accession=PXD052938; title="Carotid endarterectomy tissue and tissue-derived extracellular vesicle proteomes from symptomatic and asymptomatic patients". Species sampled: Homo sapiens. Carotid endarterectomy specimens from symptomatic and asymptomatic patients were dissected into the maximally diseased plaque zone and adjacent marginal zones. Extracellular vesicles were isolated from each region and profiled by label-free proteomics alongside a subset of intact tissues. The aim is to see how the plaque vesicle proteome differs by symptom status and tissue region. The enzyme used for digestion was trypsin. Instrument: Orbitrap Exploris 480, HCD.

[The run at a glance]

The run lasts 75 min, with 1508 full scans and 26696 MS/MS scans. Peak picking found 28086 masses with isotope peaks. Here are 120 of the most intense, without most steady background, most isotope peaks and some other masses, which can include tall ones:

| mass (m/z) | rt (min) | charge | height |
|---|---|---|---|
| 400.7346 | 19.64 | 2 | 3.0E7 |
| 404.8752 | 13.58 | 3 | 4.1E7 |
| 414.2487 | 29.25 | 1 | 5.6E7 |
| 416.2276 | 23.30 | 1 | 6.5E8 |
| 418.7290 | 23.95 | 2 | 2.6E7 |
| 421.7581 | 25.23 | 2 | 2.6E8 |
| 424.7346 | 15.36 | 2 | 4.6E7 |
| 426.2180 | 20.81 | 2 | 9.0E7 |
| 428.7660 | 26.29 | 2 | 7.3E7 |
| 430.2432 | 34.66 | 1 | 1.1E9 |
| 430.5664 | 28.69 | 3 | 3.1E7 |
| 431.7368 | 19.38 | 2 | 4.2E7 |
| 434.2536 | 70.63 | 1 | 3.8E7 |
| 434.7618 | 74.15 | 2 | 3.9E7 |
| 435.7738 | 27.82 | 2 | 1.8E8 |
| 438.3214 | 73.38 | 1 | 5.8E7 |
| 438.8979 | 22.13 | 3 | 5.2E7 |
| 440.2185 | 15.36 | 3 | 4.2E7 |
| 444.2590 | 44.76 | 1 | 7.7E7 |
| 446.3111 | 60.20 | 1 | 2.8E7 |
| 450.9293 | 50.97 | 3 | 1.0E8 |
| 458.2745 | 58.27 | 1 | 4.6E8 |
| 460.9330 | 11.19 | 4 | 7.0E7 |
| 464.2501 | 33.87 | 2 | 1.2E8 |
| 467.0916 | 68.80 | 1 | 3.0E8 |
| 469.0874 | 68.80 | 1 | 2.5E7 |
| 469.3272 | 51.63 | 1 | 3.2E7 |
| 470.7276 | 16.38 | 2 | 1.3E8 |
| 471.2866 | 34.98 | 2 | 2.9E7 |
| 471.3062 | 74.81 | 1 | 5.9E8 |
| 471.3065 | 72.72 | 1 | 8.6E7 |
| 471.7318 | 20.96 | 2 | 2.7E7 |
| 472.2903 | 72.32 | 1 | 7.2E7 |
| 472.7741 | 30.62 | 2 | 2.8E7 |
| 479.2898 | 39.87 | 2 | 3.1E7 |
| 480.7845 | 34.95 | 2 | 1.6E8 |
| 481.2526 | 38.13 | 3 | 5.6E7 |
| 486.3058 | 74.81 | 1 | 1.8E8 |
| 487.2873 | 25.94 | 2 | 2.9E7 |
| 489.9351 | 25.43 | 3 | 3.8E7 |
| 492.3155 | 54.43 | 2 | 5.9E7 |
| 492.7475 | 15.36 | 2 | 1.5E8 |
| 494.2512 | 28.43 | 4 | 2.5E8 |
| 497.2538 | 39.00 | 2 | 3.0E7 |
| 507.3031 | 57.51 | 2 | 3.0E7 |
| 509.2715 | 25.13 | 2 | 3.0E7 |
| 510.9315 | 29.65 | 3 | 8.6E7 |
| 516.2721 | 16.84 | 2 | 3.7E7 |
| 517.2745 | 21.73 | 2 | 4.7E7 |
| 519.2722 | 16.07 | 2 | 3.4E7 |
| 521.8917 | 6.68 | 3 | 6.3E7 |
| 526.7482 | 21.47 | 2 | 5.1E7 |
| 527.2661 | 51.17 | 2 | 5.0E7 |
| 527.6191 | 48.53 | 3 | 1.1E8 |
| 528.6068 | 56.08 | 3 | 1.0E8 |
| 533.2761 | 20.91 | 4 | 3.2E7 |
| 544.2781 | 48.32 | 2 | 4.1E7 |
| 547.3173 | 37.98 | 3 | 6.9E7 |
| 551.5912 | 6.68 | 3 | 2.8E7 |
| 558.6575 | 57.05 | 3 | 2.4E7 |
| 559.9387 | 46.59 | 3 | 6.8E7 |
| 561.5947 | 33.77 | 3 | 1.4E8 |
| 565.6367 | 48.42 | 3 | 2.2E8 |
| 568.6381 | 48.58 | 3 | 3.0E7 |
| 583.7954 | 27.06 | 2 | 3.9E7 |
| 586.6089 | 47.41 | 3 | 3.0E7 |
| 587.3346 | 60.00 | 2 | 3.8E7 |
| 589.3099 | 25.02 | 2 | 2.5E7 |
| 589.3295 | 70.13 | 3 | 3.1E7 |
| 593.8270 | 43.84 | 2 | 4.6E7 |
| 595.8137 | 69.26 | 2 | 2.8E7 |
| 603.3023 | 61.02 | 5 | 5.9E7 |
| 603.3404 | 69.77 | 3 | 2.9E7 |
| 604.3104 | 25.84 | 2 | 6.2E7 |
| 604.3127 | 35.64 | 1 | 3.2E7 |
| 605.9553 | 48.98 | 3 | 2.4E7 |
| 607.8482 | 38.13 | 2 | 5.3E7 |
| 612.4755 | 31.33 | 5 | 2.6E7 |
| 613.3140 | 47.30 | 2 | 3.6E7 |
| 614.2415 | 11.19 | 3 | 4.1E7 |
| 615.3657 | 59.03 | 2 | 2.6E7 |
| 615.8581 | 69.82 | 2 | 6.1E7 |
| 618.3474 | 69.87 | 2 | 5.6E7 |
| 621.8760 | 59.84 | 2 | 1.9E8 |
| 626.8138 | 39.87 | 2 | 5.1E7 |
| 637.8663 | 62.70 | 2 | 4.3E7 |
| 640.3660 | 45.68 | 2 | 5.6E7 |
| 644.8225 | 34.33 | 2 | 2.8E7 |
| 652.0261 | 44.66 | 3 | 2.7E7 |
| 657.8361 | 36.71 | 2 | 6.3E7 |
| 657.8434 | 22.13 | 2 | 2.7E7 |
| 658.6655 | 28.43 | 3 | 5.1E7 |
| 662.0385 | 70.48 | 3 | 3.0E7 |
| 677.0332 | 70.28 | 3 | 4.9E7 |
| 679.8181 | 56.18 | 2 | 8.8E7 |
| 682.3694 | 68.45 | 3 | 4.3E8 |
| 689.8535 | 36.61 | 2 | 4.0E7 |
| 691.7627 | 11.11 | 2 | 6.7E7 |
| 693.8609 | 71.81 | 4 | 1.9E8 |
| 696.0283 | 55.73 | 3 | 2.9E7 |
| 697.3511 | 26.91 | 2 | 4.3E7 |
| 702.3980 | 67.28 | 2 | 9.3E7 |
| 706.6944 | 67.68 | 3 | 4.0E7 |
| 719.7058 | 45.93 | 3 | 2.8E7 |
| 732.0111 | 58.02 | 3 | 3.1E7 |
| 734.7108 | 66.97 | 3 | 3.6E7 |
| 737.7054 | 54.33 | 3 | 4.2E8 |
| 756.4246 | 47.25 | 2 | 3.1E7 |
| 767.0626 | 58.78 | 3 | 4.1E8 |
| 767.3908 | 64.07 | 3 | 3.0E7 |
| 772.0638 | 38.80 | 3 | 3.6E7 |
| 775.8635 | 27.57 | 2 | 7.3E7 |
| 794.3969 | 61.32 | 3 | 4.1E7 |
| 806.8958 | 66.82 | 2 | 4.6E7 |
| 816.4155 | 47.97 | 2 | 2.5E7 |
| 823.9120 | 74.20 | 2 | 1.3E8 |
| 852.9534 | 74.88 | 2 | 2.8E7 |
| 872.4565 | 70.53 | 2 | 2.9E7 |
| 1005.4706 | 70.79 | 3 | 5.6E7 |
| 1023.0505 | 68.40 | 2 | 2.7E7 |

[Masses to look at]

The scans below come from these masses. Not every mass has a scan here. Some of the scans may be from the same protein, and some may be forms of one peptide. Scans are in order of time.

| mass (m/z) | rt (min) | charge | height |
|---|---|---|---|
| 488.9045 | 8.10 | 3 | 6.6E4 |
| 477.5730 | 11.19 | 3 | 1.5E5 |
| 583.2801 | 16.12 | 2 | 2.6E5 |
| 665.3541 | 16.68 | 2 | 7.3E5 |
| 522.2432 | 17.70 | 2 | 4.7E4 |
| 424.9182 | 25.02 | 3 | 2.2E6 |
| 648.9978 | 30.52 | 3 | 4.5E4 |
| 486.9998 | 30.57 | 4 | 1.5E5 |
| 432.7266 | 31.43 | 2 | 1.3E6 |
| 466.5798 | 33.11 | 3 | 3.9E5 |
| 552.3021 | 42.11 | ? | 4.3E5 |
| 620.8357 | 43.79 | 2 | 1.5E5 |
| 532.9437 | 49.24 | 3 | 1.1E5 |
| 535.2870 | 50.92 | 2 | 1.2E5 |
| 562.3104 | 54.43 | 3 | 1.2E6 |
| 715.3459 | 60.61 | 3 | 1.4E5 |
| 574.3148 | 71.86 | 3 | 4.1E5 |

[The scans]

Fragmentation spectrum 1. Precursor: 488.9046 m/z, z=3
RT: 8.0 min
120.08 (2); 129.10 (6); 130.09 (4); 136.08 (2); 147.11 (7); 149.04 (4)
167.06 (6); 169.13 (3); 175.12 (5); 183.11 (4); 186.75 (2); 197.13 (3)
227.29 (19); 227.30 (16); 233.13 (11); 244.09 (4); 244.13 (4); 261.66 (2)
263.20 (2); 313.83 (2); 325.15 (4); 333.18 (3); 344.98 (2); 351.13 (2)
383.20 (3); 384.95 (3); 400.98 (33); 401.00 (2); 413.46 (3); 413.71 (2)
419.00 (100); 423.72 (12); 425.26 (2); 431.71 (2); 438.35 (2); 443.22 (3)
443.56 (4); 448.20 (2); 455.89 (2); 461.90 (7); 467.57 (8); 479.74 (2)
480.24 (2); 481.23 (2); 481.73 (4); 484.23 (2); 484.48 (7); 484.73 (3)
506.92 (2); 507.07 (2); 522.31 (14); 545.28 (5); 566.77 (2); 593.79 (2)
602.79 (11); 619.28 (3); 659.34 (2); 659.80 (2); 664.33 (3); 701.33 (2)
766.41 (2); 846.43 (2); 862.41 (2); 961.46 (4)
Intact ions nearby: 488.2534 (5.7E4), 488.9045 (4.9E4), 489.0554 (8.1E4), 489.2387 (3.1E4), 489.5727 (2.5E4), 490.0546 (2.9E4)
Likeliest peptide: M[+15.9949]IDKN[+0.9840]LREDGEK
Estimated probability: 0.99
Source protein: Guanine nucleotide-binding protein G(i) subunit alpha-2 (GNAI2, P04899)
Annotation:
423.72: y7^2
602.79: y10^2
233.13: a2
467.57: parent-64^3
147.11: y1
129.10: y1-18
545.28: y9^2
130.09: y1-17
961.46: y8
333.18: y3
619.28: b5
197.13: b2-64
593.79: y10-18^2
566.77: b9^2
659.34: y11^2
481.23: y8^2
659.80: b11^2
846.43: y7
448.20: y4

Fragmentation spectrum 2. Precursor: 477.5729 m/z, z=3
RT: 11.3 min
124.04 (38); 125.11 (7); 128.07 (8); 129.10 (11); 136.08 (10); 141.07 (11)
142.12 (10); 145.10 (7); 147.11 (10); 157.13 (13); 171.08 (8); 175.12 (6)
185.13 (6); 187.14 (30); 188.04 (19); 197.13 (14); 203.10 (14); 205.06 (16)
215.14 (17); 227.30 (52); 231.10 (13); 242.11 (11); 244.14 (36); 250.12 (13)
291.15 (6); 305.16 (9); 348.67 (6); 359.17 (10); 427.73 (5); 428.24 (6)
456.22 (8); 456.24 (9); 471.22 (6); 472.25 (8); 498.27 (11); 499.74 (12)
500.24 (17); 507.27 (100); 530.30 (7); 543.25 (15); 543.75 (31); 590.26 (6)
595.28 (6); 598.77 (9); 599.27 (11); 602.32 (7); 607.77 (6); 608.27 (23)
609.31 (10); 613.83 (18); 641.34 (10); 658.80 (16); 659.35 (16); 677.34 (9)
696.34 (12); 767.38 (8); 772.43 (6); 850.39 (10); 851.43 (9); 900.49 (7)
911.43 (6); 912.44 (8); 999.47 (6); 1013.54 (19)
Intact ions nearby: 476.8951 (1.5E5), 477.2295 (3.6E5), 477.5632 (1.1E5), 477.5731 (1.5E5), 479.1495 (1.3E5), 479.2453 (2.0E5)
Likeliest peptide: GM[+15.9949]GGVP[+15.9949]GALGP[+15.9949]RGEK
Estimated probability: 0.75
Source protein: Collagen alpha-1(VIII) chain (COL8A1, P27658), if the peptide is right
Annotation:
507.27: y10^2
1013.54: y10
613.83: y13^2
659.35: y6
205.06: b2
141.07: b2-64
129.10: y1-18
498.27: y10-18^2
242.11: int P[+15.9949]GA
147.11: y1
641.34: y6-18
456.24: parent-64^3
472.25: y4-17
456.22: int P[+15.9949]RGE
900.49: y9
602.32: y5
772.43: y7
595.28: b8-64

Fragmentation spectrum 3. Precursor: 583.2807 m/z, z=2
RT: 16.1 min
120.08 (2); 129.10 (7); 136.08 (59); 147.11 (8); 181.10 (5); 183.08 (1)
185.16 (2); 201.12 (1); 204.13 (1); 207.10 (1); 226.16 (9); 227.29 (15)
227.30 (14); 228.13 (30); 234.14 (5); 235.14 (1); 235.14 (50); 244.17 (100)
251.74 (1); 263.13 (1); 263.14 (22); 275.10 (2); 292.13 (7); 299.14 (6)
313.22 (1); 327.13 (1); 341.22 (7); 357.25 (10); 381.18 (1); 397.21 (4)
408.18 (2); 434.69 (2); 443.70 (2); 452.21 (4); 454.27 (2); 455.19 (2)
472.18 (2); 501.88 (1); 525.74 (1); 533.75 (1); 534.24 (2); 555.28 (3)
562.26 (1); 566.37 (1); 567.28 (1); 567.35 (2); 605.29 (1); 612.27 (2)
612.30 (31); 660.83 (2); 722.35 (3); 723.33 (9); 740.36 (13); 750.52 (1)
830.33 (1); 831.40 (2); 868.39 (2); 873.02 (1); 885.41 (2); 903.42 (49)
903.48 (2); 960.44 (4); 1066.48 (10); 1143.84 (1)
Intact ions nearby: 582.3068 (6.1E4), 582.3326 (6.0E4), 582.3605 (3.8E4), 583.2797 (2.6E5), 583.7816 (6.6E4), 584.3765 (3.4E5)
Likeliest peptide: VYYQGGTYSK
Estimated probability: 0.99
Source protein: Fibrinogen gamma chain (FGG, P02679)
Annotation:
136.08: immonium Y
235.14: a2
903.42: y8
612.30: y6
263.14: b2
740.36: y7
1066.48: y9
723.33: y7-17
147.11: y1
129.10: y1-18
292.13: int YQ
299.14: int YY-28
234.14: y2
452.21: y8^2
397.21: y3
722.35: y7-18
555.28: y5
443.70: y8-17^2
885.41: y8-18
455.19: int YYQ
534.24: y9^2 isotope
327.13: int YY
533.75: y9^2

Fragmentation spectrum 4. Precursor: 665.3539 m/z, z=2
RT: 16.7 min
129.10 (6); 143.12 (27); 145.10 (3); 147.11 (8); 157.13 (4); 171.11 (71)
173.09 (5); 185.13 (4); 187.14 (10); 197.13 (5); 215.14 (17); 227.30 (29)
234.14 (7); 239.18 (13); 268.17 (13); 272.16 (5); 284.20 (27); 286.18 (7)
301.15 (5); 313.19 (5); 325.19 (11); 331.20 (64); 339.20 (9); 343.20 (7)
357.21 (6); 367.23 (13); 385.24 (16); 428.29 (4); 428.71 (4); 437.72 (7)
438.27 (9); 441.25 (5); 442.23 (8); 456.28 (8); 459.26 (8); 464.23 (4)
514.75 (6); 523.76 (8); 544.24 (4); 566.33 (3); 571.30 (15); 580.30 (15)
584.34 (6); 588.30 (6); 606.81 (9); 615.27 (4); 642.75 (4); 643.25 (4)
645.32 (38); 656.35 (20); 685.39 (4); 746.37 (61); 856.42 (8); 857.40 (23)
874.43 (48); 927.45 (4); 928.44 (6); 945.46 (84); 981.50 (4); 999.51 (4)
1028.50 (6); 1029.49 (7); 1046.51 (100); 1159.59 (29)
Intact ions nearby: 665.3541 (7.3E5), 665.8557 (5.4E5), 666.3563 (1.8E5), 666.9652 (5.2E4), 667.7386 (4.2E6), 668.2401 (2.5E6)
Likeliest peptide: VALTAQTGEQPSK
Estimated probability: 0.99
Source protein: Protein 4.2 (EPB42, P16452)
Annotation:
1046.51: y10
945.46: y9
171.11: b2
331.20: y3
746.37: y7
874.43: y8
645.32: y6
1159.59: y11
143.12: a2
284.20: b3
857.40: y8-17
656.35: parent-18^2
215.14: int LT
385.24: b4
571.30: y11-18^2
580.30: y11^2
367.23: b4-18
268.17: int ALT-18
187.14: int LT-28
606.81: y12-18^2
438.27: b5-18
459.26: y4
856.42: y8-18
147.11: y1
442.23: y4-17
523.76: y10^2
456.28: b5
234.14: y2
1029.49: y10-17
286.18: int ALT
437.72: y8^2
514.75: y10-18^2
357.21: int ALTA
588.30: y5
928.44: y9-17
584.34: b6
1028.50: y10-18
129.10: y1-18
301.15: int TAQ
441.25: y4-18
173.09: int TA
313.19: y3-18
197.13: int LT-18
999.51: b10
185.13: int AL
685.39: b7
927.45: y9-18
428.29: a5
428.71: y8-18^2
157.13: int AL-28
464.23: y9-18^2
981.50: b10-18
145.10: int TA-28
566.33: b6-18

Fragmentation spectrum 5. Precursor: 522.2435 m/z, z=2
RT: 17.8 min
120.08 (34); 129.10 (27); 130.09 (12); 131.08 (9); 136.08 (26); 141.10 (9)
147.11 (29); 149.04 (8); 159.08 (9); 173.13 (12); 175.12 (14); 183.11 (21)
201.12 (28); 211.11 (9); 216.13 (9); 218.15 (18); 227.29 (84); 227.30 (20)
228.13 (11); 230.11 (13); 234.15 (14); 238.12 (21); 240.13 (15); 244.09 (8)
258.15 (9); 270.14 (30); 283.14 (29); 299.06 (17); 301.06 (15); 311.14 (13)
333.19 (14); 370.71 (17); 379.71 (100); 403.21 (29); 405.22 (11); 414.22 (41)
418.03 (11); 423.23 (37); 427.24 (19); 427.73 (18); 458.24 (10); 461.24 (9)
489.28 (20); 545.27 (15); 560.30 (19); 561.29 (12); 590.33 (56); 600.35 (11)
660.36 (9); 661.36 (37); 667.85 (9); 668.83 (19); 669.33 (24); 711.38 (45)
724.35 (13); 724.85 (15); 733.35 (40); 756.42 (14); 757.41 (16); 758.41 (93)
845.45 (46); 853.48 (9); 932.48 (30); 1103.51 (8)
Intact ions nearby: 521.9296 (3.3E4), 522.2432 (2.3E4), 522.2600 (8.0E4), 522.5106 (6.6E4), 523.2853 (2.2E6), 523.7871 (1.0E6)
Likeliest peptide: FYTSPDGTR
Estimated probability: 0.55
Source protein: Fibrillin-1 (FBN1, P35555), if the peptide is right
Annotation:
733.35: y7
120.08: immonium F
283.14: a2
136.08: immonium Y
545.27: y5
333.19: y3
175.12: y1
311.14: b2

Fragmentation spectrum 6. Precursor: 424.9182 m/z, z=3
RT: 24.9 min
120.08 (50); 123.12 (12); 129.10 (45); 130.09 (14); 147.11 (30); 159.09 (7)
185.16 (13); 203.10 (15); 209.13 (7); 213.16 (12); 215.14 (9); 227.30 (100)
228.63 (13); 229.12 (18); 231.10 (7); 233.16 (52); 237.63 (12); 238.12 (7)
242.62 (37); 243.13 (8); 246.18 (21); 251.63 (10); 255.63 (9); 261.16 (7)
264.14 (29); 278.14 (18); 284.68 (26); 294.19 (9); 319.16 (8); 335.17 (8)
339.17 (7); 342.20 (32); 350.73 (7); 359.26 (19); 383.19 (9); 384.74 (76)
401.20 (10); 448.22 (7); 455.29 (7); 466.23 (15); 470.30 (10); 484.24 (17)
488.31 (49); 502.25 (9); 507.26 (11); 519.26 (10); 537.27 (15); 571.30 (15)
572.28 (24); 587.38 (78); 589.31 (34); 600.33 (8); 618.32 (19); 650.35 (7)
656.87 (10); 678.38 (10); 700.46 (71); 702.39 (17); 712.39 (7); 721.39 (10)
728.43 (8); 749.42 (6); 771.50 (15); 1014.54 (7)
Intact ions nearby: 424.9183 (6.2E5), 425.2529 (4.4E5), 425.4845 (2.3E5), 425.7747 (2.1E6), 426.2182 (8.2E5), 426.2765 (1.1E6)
Likeliest peptide: KDVTEIDILVK
Estimated probability: 0.99
Source protein: Glycoprotein integral membrane protein 1 (GINM1, Q9NU53)
Annotation:
587.38: y5
700.46: y6
129.10: y1-18
342.20: int IDI
147.11: y1
246.18: y2
359.26: y3
278.14: b5-18^2
130.09: y1-17
401.20: b7^2
294.19: y5^2
455.29: int IDIL
350.73: y6^2

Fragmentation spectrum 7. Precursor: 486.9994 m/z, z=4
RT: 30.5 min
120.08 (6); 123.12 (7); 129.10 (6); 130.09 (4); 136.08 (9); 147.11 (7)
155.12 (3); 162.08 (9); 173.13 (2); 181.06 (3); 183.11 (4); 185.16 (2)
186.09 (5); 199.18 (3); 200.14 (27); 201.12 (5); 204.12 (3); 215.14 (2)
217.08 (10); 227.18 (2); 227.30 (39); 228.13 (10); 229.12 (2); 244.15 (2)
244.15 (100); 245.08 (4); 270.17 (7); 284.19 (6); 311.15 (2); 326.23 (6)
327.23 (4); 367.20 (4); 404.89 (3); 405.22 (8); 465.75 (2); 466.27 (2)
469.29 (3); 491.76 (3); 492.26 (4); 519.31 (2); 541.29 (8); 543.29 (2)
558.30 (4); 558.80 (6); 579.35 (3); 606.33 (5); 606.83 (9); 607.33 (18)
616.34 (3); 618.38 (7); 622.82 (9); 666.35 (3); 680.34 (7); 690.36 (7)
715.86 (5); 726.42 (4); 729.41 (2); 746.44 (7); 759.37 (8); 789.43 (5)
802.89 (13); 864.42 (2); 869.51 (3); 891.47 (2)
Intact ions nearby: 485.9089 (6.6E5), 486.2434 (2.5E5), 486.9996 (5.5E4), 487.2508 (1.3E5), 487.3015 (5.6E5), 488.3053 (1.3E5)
Likeliest peptide: NILSSADYVERGQEHVK
Estimated probability: 0.99
Source protein: Syntaxin-4 (STX4, Q12846)
Annotation:
200.14: a2
802.89: y14^2
228.13: b2
136.08: immonium Y
622.82: y10^2
759.37: y13^2
541.29: y9^2
680.34: y11^2
147.11: y1
129.10: y1-18
715.86: y12^2
130.09: y1-17
491.76: y8^2
Probably co-isolated: KPEHELFLVYGK, 3+, precursor 487.27. Ions: y3 367.20, y4 466.27, b4 492.26, y5 579.35, y6 726.42

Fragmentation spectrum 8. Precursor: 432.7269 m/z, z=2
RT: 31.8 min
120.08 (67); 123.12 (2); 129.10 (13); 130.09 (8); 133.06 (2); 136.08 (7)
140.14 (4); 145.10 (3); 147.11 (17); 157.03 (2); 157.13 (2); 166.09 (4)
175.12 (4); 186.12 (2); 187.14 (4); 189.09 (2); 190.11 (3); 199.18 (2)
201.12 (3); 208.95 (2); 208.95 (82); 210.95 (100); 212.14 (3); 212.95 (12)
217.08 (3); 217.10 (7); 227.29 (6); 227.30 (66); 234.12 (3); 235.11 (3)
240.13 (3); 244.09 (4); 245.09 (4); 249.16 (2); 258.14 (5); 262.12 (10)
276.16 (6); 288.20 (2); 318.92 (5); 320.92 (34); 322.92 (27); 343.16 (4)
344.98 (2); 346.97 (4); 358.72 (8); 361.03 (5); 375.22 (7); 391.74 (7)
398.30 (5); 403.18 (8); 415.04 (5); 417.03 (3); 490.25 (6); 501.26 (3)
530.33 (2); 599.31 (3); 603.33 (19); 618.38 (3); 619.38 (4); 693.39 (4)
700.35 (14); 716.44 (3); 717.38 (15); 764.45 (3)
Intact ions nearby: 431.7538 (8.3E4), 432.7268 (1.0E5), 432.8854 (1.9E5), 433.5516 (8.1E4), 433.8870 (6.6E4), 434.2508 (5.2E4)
Likeliest peptide: FNLDVEK
Estimated probability: 0.99
Source protein: Integrin alpha-8 (ITGA8, P53708)
Annotation:
120.08: immonium F
603.33: y5
147.11: y1
717.38: y6
700.35: y6-17
129.10: y1-18
262.12: b2
130.09: y1-17
375.22: y3
490.25: y4
276.16: y2
258.14: y2-18
245.09: b2-17
343.16: int NLD
234.12: a2

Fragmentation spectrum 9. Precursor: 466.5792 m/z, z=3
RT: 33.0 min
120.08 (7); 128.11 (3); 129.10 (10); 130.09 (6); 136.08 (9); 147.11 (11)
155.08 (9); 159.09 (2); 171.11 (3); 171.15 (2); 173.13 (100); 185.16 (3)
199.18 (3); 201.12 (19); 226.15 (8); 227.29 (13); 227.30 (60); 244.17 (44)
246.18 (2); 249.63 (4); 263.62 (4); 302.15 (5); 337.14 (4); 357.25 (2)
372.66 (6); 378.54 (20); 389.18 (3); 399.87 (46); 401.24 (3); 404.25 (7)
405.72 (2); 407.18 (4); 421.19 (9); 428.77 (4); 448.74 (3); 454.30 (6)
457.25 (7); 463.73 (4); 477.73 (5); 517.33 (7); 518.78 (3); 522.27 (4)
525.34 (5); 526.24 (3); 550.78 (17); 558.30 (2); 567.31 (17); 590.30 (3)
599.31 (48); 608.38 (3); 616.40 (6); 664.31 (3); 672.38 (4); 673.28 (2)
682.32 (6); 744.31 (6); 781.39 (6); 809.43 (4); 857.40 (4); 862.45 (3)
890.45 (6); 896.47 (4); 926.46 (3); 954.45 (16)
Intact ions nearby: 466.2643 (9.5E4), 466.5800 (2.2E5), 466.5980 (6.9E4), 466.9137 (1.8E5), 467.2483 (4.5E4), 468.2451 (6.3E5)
Likeliest peptide: SLPGFSHM[+15.9949]APLPK
Estimated probability: 0.99
Source protein: Apolipoprotein F (APOF, Q13790)
Annotation:
173.13: a2
599.31: y11^2
399.87: y11^3
244.17: y2
201.12: b2
550.78: y10^2
567.31: y11-64^2
147.11: y1
129.10: y1-18
155.08: int PG
226.15: y2-18
120.08: immonium F
130.09: y1-17
454.30: y4
302.15: int PGF
525.34: y5
522.27: y9^2
809.43: y7
672.38: y6
896.47: y8
590.30: y11-18^2
518.78: y10-64^2
448.74: y8^2
526.24: int PGFSH
389.18: int PGFS
608.38: y6-64
357.25: y3
673.28: int PGFSHM[+15.9949]

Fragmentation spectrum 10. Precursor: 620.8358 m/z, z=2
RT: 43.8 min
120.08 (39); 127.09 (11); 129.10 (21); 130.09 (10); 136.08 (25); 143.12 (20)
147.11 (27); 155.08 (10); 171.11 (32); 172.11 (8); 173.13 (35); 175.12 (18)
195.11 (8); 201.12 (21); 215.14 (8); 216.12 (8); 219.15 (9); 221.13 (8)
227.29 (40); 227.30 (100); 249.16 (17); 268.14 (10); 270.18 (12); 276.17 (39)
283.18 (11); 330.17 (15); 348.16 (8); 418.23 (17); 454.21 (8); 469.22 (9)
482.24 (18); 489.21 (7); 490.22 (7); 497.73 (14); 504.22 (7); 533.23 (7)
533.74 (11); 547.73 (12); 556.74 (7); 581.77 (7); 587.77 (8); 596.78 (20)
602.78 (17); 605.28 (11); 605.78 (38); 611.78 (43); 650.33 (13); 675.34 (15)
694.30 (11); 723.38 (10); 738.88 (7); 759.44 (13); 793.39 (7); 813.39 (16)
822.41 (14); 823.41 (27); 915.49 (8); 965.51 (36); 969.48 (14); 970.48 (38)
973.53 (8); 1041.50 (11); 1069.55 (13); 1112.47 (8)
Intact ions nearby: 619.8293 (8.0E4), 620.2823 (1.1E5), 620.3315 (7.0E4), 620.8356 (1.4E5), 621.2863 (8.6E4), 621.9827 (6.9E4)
Likeliest peptide: [-17.0265]-QRVDQILETR
Estimated probability: 0.90
Source protein: Integrin alpha-7 (ITGA7, Q13683)
Annotation:
276.17: y2
965.51: b8
482.24: b4
175.12: y1
759.44: y6
723.38: b6
268.14: b2
973.53: y8
Probably co-isolated: VAVFFSNTPTR, 2+, precursor 619.83. Ions: b2 171.11, b3 270.18, y6 675.34, y7 822.41, y8 969.48

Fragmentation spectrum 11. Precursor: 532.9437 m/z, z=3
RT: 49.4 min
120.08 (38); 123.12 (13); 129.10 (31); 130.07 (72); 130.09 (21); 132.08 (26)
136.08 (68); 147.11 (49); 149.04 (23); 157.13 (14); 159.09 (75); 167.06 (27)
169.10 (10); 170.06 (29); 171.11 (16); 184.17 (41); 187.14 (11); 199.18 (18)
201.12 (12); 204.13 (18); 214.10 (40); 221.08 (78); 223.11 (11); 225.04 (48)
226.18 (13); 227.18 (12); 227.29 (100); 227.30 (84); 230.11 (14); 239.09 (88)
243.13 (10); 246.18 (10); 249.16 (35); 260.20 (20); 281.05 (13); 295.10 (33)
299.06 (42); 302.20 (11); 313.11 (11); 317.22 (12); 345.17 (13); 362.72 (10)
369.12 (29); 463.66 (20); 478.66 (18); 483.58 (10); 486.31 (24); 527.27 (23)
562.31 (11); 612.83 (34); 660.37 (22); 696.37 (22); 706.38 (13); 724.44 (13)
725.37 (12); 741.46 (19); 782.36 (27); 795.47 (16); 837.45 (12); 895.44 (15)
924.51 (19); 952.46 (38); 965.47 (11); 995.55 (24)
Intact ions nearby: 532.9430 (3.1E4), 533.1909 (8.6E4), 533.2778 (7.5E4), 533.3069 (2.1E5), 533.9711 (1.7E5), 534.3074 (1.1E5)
Likeliest peptide: WWTQAQ[+0.9840]AHDLVIK
Estimated probability: 0.99
Source protein: Apolipoprotein L1 (APOL1, O14791)
Annotation:
159.09: immonium W
147.11: y1
612.83: y11^2
129.10: y1-18
995.55: y9
527.27: parent-17^3
130.09: y1-17
260.20: y2
924.51: y8
795.47: y7
345.17: a2
724.44: y6
562.31: y10^2
362.72: y6^2

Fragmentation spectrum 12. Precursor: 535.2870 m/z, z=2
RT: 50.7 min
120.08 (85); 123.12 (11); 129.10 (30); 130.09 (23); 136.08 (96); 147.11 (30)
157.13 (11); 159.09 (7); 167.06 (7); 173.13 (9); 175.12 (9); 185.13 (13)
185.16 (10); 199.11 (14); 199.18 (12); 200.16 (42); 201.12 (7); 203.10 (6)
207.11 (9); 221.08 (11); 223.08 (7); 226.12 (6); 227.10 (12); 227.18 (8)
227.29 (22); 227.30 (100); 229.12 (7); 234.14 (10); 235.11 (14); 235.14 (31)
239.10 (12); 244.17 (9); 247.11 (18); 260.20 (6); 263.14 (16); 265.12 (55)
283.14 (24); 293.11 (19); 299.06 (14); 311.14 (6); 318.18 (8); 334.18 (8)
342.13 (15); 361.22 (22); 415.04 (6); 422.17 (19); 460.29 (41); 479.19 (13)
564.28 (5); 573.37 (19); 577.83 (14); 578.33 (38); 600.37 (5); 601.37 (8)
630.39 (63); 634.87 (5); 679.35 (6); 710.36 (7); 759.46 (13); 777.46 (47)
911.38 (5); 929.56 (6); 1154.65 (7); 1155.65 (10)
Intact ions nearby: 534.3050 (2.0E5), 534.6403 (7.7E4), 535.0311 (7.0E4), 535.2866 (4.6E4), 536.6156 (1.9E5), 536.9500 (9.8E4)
Likeliest peptide: EYFGIVSVR
Estimated probability: 0.99
Source protein: Glycoprotein integral membrane protein 1 (GINM1, Q9NU53)
Annotation:
136.08: immonium Y
120.08: immonium F
630.39: y6
265.12: a2
777.46: y7
460.29: y4
283.14: int YF-28
361.22: y3
293.11: b2
422.17: b3-18
573.37: y5
479.19: b4-18
175.12: y1
318.18: int FGI
311.14: int YF

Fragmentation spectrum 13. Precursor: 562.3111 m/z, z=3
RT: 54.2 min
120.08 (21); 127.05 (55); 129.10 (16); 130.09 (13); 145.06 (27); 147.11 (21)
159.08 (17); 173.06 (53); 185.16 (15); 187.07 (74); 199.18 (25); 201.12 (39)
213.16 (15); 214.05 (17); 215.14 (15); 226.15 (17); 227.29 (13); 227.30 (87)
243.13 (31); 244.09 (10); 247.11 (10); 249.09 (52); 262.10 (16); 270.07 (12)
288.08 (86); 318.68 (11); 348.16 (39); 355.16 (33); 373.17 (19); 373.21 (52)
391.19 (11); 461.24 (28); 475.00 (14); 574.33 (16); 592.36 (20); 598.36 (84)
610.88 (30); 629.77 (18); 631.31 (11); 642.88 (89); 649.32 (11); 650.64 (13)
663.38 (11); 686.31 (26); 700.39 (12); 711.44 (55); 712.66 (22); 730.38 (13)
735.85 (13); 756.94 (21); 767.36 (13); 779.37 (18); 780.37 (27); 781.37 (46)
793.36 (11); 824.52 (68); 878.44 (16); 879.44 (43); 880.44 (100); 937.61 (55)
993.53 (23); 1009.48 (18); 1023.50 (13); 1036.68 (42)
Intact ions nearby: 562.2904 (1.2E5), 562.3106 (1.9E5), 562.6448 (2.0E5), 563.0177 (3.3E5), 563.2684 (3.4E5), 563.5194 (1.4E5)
Likeliest peptide: GDDITM[+15.9949]VLILPKPEK
Estimated probability: 0.99
Source protein: Antithrombin-III (SERPINC1, P01008)
Annotation:
642.88: y11^2
288.08: b3
598.36: y5
824.52: y7
711.44: y6
937.61: y8
173.06: b2
373.21: y3
1036.68: y9
348.16: int TM[+15.9949]V
610.88: y11-64^2
461.24: int ITM[+15.9949]V
145.06: a2
147.11: y1
756.94: y13^2
592.36: y10^2
129.10: y1-18
130.09: y1-17
270.07: b3-18

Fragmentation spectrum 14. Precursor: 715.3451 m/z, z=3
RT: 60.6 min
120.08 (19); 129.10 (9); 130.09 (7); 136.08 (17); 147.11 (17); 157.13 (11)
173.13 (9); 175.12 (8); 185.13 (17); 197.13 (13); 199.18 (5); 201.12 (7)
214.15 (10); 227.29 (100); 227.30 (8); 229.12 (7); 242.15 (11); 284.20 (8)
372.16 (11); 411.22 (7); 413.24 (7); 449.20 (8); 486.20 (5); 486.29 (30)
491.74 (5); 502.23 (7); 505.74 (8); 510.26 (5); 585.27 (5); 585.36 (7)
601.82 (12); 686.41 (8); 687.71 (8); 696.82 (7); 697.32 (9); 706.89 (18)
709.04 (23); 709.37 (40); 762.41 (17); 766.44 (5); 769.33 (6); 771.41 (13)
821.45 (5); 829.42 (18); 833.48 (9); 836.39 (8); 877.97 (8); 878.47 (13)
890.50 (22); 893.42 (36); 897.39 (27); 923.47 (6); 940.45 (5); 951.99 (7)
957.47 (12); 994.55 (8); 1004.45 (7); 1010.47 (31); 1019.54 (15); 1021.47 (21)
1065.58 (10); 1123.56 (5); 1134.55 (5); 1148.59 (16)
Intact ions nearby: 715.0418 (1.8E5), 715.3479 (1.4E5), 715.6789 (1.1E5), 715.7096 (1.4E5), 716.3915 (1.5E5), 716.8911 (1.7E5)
Likeliest peptide: SFHSFYQLLQGGSEQM[+15.9949]LR
Estimated probability: 0.90
Source protein: Unconventional myosin-Id (MYO1D, O94832)
Annotation:
893.42: y8
1010.47: b8
897.39: b7
1021.47: y9
120.08: immonium F
829.42: y8-64
136.08: immonium Y
957.47: y9-64
836.39: y7
175.12: y1
505.74: b8^2
449.20: b7^2
1004.45: y9-17
502.23: y9-18^2
769.33: b6
1123.56: b9
1134.55: y10

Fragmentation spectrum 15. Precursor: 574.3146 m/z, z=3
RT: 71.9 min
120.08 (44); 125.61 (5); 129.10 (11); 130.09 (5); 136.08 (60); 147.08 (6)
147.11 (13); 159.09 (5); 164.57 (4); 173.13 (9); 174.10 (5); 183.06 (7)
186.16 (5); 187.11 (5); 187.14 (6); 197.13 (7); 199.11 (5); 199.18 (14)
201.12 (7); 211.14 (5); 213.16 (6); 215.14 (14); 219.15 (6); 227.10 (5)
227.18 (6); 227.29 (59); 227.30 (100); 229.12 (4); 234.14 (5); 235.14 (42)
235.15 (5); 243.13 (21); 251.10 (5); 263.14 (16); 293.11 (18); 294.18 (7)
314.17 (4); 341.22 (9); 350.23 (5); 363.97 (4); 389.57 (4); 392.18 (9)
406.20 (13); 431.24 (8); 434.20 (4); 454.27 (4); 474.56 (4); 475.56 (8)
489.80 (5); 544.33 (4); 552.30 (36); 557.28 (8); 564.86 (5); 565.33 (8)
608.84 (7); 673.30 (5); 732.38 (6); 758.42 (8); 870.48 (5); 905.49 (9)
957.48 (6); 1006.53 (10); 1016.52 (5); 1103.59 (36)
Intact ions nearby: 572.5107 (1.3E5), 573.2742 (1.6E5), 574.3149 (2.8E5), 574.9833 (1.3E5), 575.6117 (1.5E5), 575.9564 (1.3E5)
Likeliest peptide: VYEILPTFDVLHFK
Estimated probability: 0.99
Source protein: Pannexin-1 (PANX1, Q96RD7)
Annotation:
136.08: immonium Y
120.08: immonium F
235.14: a2
1103.59: y9
552.30: y9^2
243.13: int EI
293.11: int YE
263.14: b2
215.14: int EI-28
199.18: int IL-28
147.11: y1
406.20: int YEI
129.10: y1-18
1006.53: y8
392.18: b3
905.49: y7
431.24: y3
758.42: y6
608.84: y10^2
294.18: y2
227.18: int IL
213.16: int VL
130.09: y1-17
199.11: int PT
211.14: int LP
544.33: y4

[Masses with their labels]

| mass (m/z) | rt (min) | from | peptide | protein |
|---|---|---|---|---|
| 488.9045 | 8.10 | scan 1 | M[+15.9949]IDKN[+0.9840]LREDGEK | GNAI2 |
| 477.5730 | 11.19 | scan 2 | GM[+15.9949]GGVP[+15.9949]GALGP[+15.9949]RGEK (uncertain) | COL8A1, if the peptide is right |
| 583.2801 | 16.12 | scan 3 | VYYQGGTYSK | FGG |
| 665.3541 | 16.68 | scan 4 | VALTAQTGEQPSK | EPB42 |
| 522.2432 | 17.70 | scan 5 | FYTSPDGTR (uncertain) | FBN1, if the peptide is right |
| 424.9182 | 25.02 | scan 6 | KDVTEIDILVK | GINM1 |
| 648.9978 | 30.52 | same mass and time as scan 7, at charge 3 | NILSSADYVERGQEHVK | STX4 |
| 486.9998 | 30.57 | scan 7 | NILSSADYVERGQEHVK | STX4 |
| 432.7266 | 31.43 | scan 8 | FNLDVEK | ITGA8 |
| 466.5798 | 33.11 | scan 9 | SLPGFSHM[+15.9949]APLPK | APOF |
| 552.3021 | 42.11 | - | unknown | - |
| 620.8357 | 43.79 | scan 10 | [-17.0265]-QRVDQILETR | ITGA7 |
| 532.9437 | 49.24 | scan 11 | WWTQAQ[+0.9840]AHDLVIK | APOL1 |
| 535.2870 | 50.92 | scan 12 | EYFGIVSVR | GINM1 |
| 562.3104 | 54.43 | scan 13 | GDDITM[+15.9949]VLILPKPEK | SERPINC1 |
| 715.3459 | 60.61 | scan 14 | SFHSFYQLLQGGSEQM[+15.9949]LR | MYO1D |
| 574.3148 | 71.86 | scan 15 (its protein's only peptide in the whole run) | VYEILPTFDVLHFK | PANX1 (rests on one peptide) |

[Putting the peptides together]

- Scans 6 and 12: 2 peptides of Glycoprotein integral membrane protein 1 (GINM1, Q9NU53). These scans cover residues 105-113 and 147-157 of its 330 residues.